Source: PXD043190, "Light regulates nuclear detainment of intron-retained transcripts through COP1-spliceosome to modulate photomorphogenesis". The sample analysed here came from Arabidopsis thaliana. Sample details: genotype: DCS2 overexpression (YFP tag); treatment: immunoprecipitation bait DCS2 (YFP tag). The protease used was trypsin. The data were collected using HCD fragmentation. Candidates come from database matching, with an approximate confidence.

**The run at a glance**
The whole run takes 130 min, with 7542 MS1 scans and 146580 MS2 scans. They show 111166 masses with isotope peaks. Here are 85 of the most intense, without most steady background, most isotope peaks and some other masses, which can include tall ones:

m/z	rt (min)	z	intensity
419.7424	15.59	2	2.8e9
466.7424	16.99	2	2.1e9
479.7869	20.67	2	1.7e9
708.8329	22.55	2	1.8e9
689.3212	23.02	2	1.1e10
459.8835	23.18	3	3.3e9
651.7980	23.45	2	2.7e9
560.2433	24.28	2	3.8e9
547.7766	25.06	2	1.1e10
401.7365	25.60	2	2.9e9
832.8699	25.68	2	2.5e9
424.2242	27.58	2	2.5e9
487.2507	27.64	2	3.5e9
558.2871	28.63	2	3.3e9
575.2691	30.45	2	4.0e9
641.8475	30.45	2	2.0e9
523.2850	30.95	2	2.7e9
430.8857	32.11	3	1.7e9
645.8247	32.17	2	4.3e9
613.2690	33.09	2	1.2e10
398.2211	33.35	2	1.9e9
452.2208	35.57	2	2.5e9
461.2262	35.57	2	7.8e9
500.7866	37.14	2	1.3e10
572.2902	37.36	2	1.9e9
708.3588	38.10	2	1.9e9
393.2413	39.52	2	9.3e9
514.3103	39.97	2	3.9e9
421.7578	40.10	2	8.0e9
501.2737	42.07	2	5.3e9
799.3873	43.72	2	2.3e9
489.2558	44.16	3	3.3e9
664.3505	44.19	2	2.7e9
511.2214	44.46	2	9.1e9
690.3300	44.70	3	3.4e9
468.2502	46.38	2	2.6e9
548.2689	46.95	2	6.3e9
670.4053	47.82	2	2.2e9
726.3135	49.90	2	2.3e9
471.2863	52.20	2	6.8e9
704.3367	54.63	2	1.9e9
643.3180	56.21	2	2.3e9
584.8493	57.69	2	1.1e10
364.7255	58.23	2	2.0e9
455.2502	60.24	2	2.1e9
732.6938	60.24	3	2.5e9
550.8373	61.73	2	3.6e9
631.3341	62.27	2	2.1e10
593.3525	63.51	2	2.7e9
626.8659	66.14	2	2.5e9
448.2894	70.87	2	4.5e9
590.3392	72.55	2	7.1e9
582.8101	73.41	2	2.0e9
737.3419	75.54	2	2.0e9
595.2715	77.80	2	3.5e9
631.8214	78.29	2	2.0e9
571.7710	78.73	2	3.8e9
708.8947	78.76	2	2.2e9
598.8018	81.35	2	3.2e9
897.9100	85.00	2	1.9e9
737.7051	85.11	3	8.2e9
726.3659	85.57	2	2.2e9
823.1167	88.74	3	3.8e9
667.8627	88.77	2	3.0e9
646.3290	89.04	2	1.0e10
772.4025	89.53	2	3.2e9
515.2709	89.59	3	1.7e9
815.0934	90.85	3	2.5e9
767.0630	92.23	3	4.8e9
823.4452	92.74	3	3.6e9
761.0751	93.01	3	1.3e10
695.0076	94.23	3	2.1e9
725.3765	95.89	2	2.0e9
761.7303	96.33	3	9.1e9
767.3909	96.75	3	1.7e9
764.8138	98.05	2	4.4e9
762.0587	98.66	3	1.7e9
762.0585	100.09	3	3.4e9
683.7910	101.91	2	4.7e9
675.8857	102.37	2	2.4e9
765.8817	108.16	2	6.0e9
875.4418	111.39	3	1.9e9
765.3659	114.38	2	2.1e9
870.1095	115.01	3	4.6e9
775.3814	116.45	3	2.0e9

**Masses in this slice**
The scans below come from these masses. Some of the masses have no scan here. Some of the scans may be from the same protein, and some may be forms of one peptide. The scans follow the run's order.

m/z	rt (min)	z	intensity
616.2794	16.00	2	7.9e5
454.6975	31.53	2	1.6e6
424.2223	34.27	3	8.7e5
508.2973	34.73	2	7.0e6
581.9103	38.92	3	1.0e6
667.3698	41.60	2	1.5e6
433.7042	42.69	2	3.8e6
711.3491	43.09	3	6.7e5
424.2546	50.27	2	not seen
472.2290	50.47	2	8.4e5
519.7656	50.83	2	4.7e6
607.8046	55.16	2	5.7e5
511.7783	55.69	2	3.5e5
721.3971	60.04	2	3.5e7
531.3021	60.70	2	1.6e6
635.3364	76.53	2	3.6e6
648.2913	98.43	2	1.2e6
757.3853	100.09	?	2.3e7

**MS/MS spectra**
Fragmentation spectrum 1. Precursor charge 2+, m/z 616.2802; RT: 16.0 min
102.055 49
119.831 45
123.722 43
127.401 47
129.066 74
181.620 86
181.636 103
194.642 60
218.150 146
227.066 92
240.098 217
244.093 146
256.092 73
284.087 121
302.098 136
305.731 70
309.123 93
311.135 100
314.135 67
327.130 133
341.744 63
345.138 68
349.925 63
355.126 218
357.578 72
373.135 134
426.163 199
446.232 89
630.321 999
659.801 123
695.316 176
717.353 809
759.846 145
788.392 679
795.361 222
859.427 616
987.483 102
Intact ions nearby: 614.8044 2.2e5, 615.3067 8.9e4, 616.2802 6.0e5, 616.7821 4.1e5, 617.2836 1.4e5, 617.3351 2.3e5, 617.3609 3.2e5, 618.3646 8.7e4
Assignments: 446.232 [y4], 630.321 [y6], 717.353 [y7], 788.392 [y8], 859.427 [y9], 987.483 [y11], 302.098 [b3], 373.135 [b4], 227.066 [b2-H2O], 284.087 [b3-H2O], 355.126 [b4-H2O], 426.163 [b5-H2O], 102.055 [a1], 345.138 [a4], 129.066 [int. GA], 244.093 [int. DGA]
What it could be:
  EDGAAASPSPSSR, high

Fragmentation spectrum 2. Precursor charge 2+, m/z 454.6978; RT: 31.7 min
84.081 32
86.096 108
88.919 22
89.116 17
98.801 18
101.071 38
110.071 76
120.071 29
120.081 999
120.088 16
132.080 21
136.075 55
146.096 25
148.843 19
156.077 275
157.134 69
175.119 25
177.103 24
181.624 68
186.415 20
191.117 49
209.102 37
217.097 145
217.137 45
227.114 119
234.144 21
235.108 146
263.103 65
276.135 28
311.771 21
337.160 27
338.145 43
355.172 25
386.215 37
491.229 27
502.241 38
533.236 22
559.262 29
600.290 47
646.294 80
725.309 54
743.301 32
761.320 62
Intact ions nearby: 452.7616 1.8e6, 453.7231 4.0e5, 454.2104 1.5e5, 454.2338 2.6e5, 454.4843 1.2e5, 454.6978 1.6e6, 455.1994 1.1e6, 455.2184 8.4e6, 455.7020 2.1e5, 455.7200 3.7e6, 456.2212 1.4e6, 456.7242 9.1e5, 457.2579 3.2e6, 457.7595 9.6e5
Assignments: 156.077 [y1], 227.114 [y2], 355.172 [y3], 502.241 [y4], 559.262 [y5], 646.294 [y6], 761.320 [y7], 263.103 [b2], 209.102 [y2-H2O], 337.160 [y3-H2O], 338.145 [y3-NH3], 235.108 [a2], 276.135 [int. FQ], 101.071 [immonium Q], 110.071 [immonium H], 120.081 [immonium F]
What it could be:
  FDSGFQAH, high

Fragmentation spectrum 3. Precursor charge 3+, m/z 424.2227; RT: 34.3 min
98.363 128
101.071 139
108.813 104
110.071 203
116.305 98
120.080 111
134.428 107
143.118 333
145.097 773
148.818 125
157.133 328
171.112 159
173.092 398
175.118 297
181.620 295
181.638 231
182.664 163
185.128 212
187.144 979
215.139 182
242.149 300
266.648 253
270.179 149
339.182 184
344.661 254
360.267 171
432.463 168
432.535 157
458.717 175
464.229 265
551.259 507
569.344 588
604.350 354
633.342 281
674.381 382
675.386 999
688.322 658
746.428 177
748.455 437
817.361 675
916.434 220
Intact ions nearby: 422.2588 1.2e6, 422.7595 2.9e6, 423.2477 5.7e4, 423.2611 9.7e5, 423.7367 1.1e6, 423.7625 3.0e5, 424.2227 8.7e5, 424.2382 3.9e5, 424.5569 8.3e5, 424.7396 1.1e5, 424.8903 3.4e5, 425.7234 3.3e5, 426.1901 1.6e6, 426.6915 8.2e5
Assignments: 175.118 [y1], 464.229 [y4], 551.259 [y5], 688.322 [y6], 344.661 [y6(2+)], 817.361 [y7], 916.434 [y8], 458.717 [y8(2+)], 185.128 [b2], 242.149 [b3], 157.133 [a2], 270.179 [int. GLV], 110.071 [immonium H]
What it could be:
  LAGLVEHSGTMR, high

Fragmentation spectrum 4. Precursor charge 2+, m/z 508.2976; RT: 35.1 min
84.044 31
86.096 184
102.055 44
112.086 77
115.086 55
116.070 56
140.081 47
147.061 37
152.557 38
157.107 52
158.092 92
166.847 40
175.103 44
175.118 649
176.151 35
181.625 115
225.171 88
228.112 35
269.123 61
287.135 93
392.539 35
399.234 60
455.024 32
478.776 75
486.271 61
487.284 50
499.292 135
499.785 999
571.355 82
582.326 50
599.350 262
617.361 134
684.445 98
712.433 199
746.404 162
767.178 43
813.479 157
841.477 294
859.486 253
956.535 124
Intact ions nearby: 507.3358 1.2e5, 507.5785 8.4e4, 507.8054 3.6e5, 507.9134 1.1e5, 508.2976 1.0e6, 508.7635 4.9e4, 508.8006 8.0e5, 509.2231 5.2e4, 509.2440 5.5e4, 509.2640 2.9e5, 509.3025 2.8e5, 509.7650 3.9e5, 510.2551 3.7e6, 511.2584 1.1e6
Assignments: 175.118 [y1], 617.361 [y5], 746.404 [y6], 859.486 [y7], 399.234 [b3], 486.271 [b4], 599.350 [b5], 712.433 [b6], 841.477 [b7], 157.107 [y1-H2O], 158.092 [y1-NH3], 287.135 [y2-NH3], 582.326 [b5-NH3], 571.355 [a5], 813.479 [a7], 499.292 [p-H2O(2+)], 499.785 [p-NH3(2+)], 84.044 [immonium E-H2O], 86.096 [immonium L/I], 102.055 [immonium E], 112.086 [immonium R-NH3]
What it could be:
  RIESLIER, high

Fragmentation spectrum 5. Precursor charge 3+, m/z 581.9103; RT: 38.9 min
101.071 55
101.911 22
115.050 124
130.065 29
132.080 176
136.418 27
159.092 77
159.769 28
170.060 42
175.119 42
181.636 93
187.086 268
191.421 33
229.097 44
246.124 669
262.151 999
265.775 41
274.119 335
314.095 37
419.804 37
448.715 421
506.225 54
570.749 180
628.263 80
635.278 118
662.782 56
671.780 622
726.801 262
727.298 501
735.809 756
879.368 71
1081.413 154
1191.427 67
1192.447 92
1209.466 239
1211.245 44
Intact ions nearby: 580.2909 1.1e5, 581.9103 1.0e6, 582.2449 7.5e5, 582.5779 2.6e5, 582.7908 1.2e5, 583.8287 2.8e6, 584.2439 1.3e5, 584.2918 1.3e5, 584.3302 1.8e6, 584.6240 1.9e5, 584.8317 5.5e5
Assignments: 175.119 [y1], 262.151 [y2], 506.225 [y4], 448.715 [y7(2+)], 570.749 [y9(2+)], 628.263 [y10(2+)], 671.780 [y11(2+)], 735.809 [y12(2+)], 274.119 [b2], 726.801 [y12-H2O(2+)], 727.298 [y12-NH3(2+)], 246.124 [a2], 101.071 [immonium Q], 159.092 [immonium W]
What it could be:
  SWQSDEDFRSEDSR, high

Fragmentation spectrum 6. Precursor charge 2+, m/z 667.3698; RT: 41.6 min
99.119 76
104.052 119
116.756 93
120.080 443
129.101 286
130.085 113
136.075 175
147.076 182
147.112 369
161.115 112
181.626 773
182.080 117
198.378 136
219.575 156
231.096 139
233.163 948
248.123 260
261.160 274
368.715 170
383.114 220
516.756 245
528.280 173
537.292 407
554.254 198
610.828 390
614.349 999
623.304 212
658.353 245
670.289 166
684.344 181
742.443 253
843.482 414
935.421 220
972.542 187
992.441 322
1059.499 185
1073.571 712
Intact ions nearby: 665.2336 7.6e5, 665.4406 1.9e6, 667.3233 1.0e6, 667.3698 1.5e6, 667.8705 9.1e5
Assignments: 147.112 [y1], 614.349 [y6], 742.443 [y7], 843.482 [y8], 972.542 [y9], 1073.571 [y10], 537.292 [y10(2+)], 610.828 [y11(2+)], 261.160 [b2], 129.101 [y1-H2O], 130.085 [y1-NH3], 528.280 [y10-H2O(2+)], 233.163 [a2], 231.096 [int. TE], 120.080 [immonium F]
What it could be:
  LFTETKPEAGLK, high

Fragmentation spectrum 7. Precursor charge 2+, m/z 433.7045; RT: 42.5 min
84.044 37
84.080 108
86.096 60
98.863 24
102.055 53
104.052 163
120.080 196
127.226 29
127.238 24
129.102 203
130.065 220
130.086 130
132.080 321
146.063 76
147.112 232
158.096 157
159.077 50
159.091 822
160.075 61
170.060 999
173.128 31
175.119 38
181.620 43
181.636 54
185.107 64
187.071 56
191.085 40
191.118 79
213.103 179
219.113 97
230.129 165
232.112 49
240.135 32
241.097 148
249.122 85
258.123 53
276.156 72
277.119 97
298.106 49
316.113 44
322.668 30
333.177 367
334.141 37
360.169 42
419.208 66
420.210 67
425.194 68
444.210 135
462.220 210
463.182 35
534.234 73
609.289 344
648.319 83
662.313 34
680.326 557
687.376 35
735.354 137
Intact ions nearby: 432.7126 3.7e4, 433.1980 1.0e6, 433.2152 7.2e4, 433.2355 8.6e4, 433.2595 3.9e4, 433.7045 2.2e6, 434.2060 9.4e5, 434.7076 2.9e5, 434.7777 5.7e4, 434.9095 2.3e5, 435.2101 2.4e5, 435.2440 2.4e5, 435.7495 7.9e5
Assignments: 147.112 [y1], 276.156 [y2], 333.177 [y3], 462.220 [y4], 609.289 [y5], 680.326 [y6], 258.123 [b2], 534.234 [b4], 129.102 [y1-H2O], 130.086 [y1-NH3], 444.210 [y4-H2O], 662.313 [y6-H2O], 230.129 [a2], 425.194 [p-NH3(2+)], 159.077 [int. EG-CO], 187.071 [int. EG], 191.118 [int. AF-CO], 219.113 [int. AF], 249.122 [int. FE-CO], 277.119 [int. FE], 298.106 [int. EGE-H2O], 316.113 [int. EGE], 334.141 [int. FEG], 463.182 [int. FEGE], 84.044 [immonium E-H2O], 84.080 [immonium K-NH3], 102.055 [immonium E], 120.080 [immonium F], 159.091 [immonium W]
What it could be:
  WAFEGEK, high

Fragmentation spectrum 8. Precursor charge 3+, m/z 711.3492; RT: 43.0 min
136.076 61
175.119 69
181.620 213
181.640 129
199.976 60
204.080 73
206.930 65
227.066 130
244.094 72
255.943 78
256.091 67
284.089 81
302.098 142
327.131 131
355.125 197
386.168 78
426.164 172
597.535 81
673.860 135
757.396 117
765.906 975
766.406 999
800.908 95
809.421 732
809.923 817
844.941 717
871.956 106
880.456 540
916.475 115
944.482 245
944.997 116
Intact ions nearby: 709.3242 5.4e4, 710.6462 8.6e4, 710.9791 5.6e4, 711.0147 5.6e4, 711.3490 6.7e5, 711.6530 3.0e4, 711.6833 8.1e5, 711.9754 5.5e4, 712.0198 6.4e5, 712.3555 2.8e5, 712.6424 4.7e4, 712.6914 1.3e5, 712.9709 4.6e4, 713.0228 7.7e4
Assignments: 175.119 [y1], 673.860 [y12(2+)], 765.906 [y14(2+)], 809.421 [y15(2+)], 844.941 [y16(2+)], 880.456 [y17(2+)], 944.482 [y19(2+)], 302.098 [b3], 757.396 [y14-NH3(2+)], 800.908 [y15-NH3(2+)], 227.066 [b2-H2O], 284.089 [b3-H2O], 355.125 [b4-H2O], 426.164 [b5-H2O], 244.094 [int. DGA], 136.076 [immonium Y], 766.406 [y14(2+) iso1], 809.923 [y15(2+) iso1]
What it could be:
  EDGAAASPSPSSRPASVVQYR, fairly high

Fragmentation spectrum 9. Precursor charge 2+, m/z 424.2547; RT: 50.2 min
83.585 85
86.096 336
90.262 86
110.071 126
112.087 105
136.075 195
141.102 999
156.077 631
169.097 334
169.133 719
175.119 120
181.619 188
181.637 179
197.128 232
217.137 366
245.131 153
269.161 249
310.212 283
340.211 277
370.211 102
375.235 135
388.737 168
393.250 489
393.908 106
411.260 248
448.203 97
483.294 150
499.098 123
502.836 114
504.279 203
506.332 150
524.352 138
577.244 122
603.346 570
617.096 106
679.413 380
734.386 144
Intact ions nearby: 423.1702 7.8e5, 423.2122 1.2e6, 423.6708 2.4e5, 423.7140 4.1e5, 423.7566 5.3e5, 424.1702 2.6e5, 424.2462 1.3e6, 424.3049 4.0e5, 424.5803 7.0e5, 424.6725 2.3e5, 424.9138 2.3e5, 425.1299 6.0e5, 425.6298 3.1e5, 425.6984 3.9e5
Assignments: 156.077 [y1], 269.161 [y2], 370.211 [y3], 483.294 [y4], 679.413 [y6], 340.211 [y6(2+)], 388.737 [y7(2+)], 169.097 [b2], 141.102 [a2], 169.133 [int. PV-CO], 197.128 [int. PV], 310.212 [int. PVL], 411.260 [int. PVLT], 86.096 [immonium L/I], 110.071 [immonium H]
What it could be:
  APPVLTIH, high

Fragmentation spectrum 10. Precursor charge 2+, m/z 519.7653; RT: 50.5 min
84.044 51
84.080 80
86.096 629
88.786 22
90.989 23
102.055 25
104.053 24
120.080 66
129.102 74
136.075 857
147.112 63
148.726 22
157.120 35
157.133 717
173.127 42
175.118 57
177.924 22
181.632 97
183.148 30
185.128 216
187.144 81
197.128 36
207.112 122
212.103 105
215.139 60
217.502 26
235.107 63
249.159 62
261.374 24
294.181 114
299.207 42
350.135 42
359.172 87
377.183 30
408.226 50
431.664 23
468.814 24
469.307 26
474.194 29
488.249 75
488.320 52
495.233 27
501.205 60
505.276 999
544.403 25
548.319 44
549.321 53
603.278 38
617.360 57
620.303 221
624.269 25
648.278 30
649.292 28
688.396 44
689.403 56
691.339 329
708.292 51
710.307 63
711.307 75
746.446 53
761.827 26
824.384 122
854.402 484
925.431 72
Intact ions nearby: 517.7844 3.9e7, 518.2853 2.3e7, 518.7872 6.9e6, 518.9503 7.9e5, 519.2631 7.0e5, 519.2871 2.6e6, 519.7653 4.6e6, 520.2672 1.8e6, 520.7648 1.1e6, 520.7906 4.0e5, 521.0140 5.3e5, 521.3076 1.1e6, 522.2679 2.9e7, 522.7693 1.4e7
Assignments: 147.112 [y1], 294.181 [y2], 408.226 [y3], 505.276 [y4], 620.303 [y5], 691.339 [y6], 854.402 [y7], 185.128 [b2], 129.102 [y1-H2O], 488.249 [y4-NH3], 603.278 [y5-NH3], 157.133 [a2], 207.112 [int. YA-CO], 212.103 [int. PN], 235.107 [int. YA], 350.135 [int. YAD], 359.172 [int. PNF], 474.194 [int. DPNF], 84.080 [immonium K-NH3], 86.096 [immonium L/I], 120.080 [immonium F], 136.075 [immonium Y]
What it could be:
  ALYADPNFK, high

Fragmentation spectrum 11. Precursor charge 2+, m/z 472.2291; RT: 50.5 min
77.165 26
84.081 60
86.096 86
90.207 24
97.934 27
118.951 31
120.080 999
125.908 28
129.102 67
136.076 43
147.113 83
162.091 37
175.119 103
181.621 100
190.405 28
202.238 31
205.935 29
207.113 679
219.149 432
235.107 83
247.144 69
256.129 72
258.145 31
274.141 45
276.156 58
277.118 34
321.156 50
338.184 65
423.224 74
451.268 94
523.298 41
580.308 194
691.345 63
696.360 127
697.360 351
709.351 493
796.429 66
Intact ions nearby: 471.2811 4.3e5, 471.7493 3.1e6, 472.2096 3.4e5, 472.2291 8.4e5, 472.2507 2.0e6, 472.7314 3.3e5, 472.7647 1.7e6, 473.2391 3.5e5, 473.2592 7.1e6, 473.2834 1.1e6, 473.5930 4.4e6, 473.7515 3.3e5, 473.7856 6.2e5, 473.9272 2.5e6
Assignments: 175.119 [y1], 338.184 [y2], 451.268 [y3], 580.308 [y4], 709.351 [y5], 235.107 [b2], 321.156 [y2-NH3], 691.345 [y5-H2O], 207.113 [a2], 277.118 [int. FE], 86.096 [immonium L/I], 120.080 [immonium F], 136.076 [immonium Y]
What it could be:
  SFEELYR, high

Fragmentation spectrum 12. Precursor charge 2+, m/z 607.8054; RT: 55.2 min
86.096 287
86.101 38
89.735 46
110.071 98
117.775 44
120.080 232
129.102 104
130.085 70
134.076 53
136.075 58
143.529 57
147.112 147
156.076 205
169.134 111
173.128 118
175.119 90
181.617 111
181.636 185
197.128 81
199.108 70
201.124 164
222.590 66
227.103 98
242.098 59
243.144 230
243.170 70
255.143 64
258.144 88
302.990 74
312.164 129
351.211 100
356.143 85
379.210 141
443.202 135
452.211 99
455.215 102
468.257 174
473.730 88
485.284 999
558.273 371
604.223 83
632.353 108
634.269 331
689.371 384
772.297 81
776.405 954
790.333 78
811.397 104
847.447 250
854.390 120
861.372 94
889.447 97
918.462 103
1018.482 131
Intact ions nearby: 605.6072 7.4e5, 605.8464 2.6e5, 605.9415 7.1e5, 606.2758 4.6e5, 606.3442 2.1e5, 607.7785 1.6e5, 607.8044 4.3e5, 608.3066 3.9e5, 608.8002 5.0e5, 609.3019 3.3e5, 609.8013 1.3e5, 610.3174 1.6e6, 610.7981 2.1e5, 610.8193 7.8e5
Assignments: 156.076 [y1], 255.143 [y2], 312.164 [y3], 889.447 [y8], 1018.482 [y9], 558.273 [y10(2+)], 197.128 [b2], 455.215 [b4], 169.134 [a2], 110.071 [immonium H], 136.075 [immonium Y]
What it could be:
  VPEEVYSVGVH, high

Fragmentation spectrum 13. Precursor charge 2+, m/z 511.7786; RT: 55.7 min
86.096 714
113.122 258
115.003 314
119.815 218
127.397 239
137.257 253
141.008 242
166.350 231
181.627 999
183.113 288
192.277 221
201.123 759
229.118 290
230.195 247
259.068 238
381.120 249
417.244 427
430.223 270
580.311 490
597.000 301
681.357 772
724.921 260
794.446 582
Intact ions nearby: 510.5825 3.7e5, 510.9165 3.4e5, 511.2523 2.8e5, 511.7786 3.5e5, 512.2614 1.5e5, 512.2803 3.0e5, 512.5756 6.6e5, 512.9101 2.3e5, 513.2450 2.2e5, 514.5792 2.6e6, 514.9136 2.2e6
Assignments: 417.244 [y3], 580.311 [y4], 681.357 [y5], 794.446 [y6], 229.118 [b2], 201.123 [a2], 86.096 [immonium L/I]
What it could be:
  EVLTYIER, fairly high

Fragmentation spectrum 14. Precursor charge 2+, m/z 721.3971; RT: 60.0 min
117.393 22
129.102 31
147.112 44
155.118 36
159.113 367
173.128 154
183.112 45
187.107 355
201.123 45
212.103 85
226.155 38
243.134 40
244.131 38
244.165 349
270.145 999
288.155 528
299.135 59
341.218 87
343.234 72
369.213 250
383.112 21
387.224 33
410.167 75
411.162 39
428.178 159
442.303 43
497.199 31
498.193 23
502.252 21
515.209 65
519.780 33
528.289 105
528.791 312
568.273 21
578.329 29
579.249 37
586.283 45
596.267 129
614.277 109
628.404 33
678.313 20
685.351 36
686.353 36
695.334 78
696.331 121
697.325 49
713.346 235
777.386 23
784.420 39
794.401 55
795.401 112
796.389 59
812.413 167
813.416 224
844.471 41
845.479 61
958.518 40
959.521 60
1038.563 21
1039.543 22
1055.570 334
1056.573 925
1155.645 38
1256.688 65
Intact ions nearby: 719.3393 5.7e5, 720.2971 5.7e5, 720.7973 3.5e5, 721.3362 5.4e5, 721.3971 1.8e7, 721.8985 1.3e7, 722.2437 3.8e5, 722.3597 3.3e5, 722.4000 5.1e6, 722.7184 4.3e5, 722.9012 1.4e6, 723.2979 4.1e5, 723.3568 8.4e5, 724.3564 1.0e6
Assignments: 147.112 [y1], 244.165 [y2], 343.234 [y3], 442.303 [y4], 628.404 [y6], 844.471 [y8], 958.518 [y9], 1055.570 [y10], 528.289 [y10(2+)], 187.107 [b2], 288.155 [b3], 387.224 [b4], 685.351 [b7], 129.102 [y1-H2O], 226.155 [y2-H2O], 519.780 [y10-NH3(2+)], 270.145 [b3-H2O], 369.213 [b4-H2O], 796.389 [b8-H2O], 159.113 [a2], 173.128 [int. VT-CO], 183.112 [int. VT-H2O], 201.123 [int. VT], 212.103 [int. PN], 299.135 [int. PNS], 428.178 [int. PNSE], 515.209 [int. PNSES], 614.277 [int. PNSESV]
What it could be:
  SVTVPNSESVVVPK, high

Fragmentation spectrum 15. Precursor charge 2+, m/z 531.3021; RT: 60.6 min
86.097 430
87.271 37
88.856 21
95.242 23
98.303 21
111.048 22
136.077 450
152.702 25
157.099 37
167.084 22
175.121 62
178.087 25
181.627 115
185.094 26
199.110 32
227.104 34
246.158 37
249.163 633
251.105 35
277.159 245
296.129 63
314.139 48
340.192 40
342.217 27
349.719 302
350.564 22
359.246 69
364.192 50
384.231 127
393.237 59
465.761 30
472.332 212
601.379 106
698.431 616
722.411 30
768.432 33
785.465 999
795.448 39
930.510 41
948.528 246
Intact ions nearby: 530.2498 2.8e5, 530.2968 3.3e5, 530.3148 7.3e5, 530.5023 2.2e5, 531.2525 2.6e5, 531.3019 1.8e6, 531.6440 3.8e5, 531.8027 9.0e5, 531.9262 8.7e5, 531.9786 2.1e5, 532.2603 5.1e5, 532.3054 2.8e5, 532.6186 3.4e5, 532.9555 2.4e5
Assignments: 175.121 [y1], 246.158 [y2], 359.246 [y3], 472.332 [y4], 601.379 [y5], 698.431 [y6], 349.719 [y6(2+)], 785.465 [y7], 393.237 [y7(2+)], 948.528 [y8], 277.159 [b2], 364.192 [b3], 342.217 [y3-NH3], 768.432 [y7-NH3], 384.231 [y7-H2O(2+)], 930.510 [y8-H2O], 465.761 [y8-H2O(2+)], 249.163 [a2], 157.099 [int. SP-CO], 167.084 [int. SP-H2O], 185.094 [int. SP], 199.110 [int. PE-CO], 227.104 [int. PE], 251.105 [int. YS], 296.129 [int. SPE-H2O], 314.139 [int. SPE], 340.192 [int. PEL], 86.097 [immonium L/I], 136.077 [immonium Y]
What it could be:
  IYSPELIAR, high

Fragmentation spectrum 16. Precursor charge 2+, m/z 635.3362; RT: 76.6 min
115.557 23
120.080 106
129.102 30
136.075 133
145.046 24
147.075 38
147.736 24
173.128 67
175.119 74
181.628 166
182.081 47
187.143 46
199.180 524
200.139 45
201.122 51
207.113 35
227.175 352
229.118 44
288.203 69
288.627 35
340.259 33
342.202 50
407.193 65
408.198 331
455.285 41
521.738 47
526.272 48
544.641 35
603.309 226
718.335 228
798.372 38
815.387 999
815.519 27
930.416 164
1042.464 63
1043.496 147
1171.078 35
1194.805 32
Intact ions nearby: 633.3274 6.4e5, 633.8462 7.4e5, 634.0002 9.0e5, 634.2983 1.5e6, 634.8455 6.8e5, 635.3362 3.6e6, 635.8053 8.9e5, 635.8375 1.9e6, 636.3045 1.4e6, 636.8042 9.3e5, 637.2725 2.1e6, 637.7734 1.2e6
Assignments: 175.119 [y1], 288.203 [y2], 603.309 [y5], 718.335 [y6], 815.387 [y7], 408.198 [y7(2+)], 930.416 [y8], 1043.496 [y9], 227.175 [b2], 340.259 [b3], 455.285 [b4], 199.180 [a2], 201.122 [int. LD-CO], 229.118 [int. LD], 342.202 [int. LLD]
What it could be:
  LLLDPN(deam)GEELR, high

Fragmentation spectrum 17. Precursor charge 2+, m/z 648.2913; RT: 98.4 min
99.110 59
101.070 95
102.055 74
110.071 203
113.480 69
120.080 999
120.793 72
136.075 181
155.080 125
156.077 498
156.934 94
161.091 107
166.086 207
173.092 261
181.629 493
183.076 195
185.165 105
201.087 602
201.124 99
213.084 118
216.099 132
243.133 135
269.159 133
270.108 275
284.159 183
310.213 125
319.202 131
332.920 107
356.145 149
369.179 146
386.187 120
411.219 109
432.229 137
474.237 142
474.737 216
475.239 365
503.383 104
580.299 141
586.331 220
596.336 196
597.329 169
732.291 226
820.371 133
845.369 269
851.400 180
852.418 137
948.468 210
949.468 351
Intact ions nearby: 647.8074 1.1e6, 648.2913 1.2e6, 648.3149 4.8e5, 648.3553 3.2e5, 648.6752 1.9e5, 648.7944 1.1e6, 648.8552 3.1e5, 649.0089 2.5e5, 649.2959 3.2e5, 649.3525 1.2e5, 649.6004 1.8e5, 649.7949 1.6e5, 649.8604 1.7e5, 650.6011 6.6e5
Assignments: no assignments
What it could be: no reliable match

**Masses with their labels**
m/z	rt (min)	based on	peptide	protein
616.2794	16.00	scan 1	EDGAAASPSPSSR	ABC1K3
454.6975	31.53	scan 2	FDSGFQAH	VPS11
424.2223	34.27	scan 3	LAGLVEHSGTMR	UBP2
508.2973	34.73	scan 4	RIESLIER	CUL3A (or a close relative)
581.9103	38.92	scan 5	SWQSDEDFRSEDSR	Malectin-like domain-containing protein (A0A654ED12)
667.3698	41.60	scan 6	LFTETKPEAGLK	UBP2
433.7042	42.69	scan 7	WAFEGEK	VPS11 (or a close relative)
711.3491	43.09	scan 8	EDGAAASPSPSSRPASVVQYR	ABC1K3
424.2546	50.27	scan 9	APPVLTIH	UBP2 (or a close relative)
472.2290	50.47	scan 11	SFEELYR	CUL3A (or a close relative)
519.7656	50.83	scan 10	ALYADPNFK	ABC1K3
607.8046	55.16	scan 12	VPEEVYSVGVH	Malectin-like domain-containing protein (A0A654ED12)
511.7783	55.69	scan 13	EVLTYIER	VPS11
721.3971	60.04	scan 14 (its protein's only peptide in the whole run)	SVTVPNSESVVVPK	TIC21 (rests on one peptide)
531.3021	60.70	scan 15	IYSPELIAR	ABC1K3
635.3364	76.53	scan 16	LLLDPN(deam)GEELR	ABC1K3
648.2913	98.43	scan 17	unassigned	-
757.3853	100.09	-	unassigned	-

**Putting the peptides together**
- Scans 1, 8, 10, 15 and 16: 5 peptides of Protein ACTIVITY OF BC1 COMPLEX KINASE 3, chloroplastic (ABC1K3, Q9MA15). These scans cover residues 52-72, 95-103, 503-511 and 576-586 of its 711 residues.
- Scans 2, 7 and 13: 3 peptides of Vacuolar protein-sorting-associated protein 11 homolog (VPS11, Q9SJ40). These scans cover residues 54-61, 255-261 and 760-767 of its 932 residues. 1 of the peptides could also come from a close relative.
- Scans 3, 6 and 9: 3 peptides of Ubiquitin carboxyl-terminal hydrolase 2 (UBP2, Q8W4N3). These scans cover residues 278-289, 841-848 and 893-904 of its 961 residues. 1 of the peptides could also come from a close relative.
- Scans 4 and 11: 2 peptides of Cullin-3A (CUL3A, Q9ZVH4). These scans cover residues 48-54 and 708-715 of its 732 residues. Each could also come from a close relative.
- Scans 5 and 12: 2 peptides of Malectin-like domain-containing protein (AN1_LOCUS2660, A0A654ED12). These scans cover residues 221-234 and 508-518 of its 635 residues.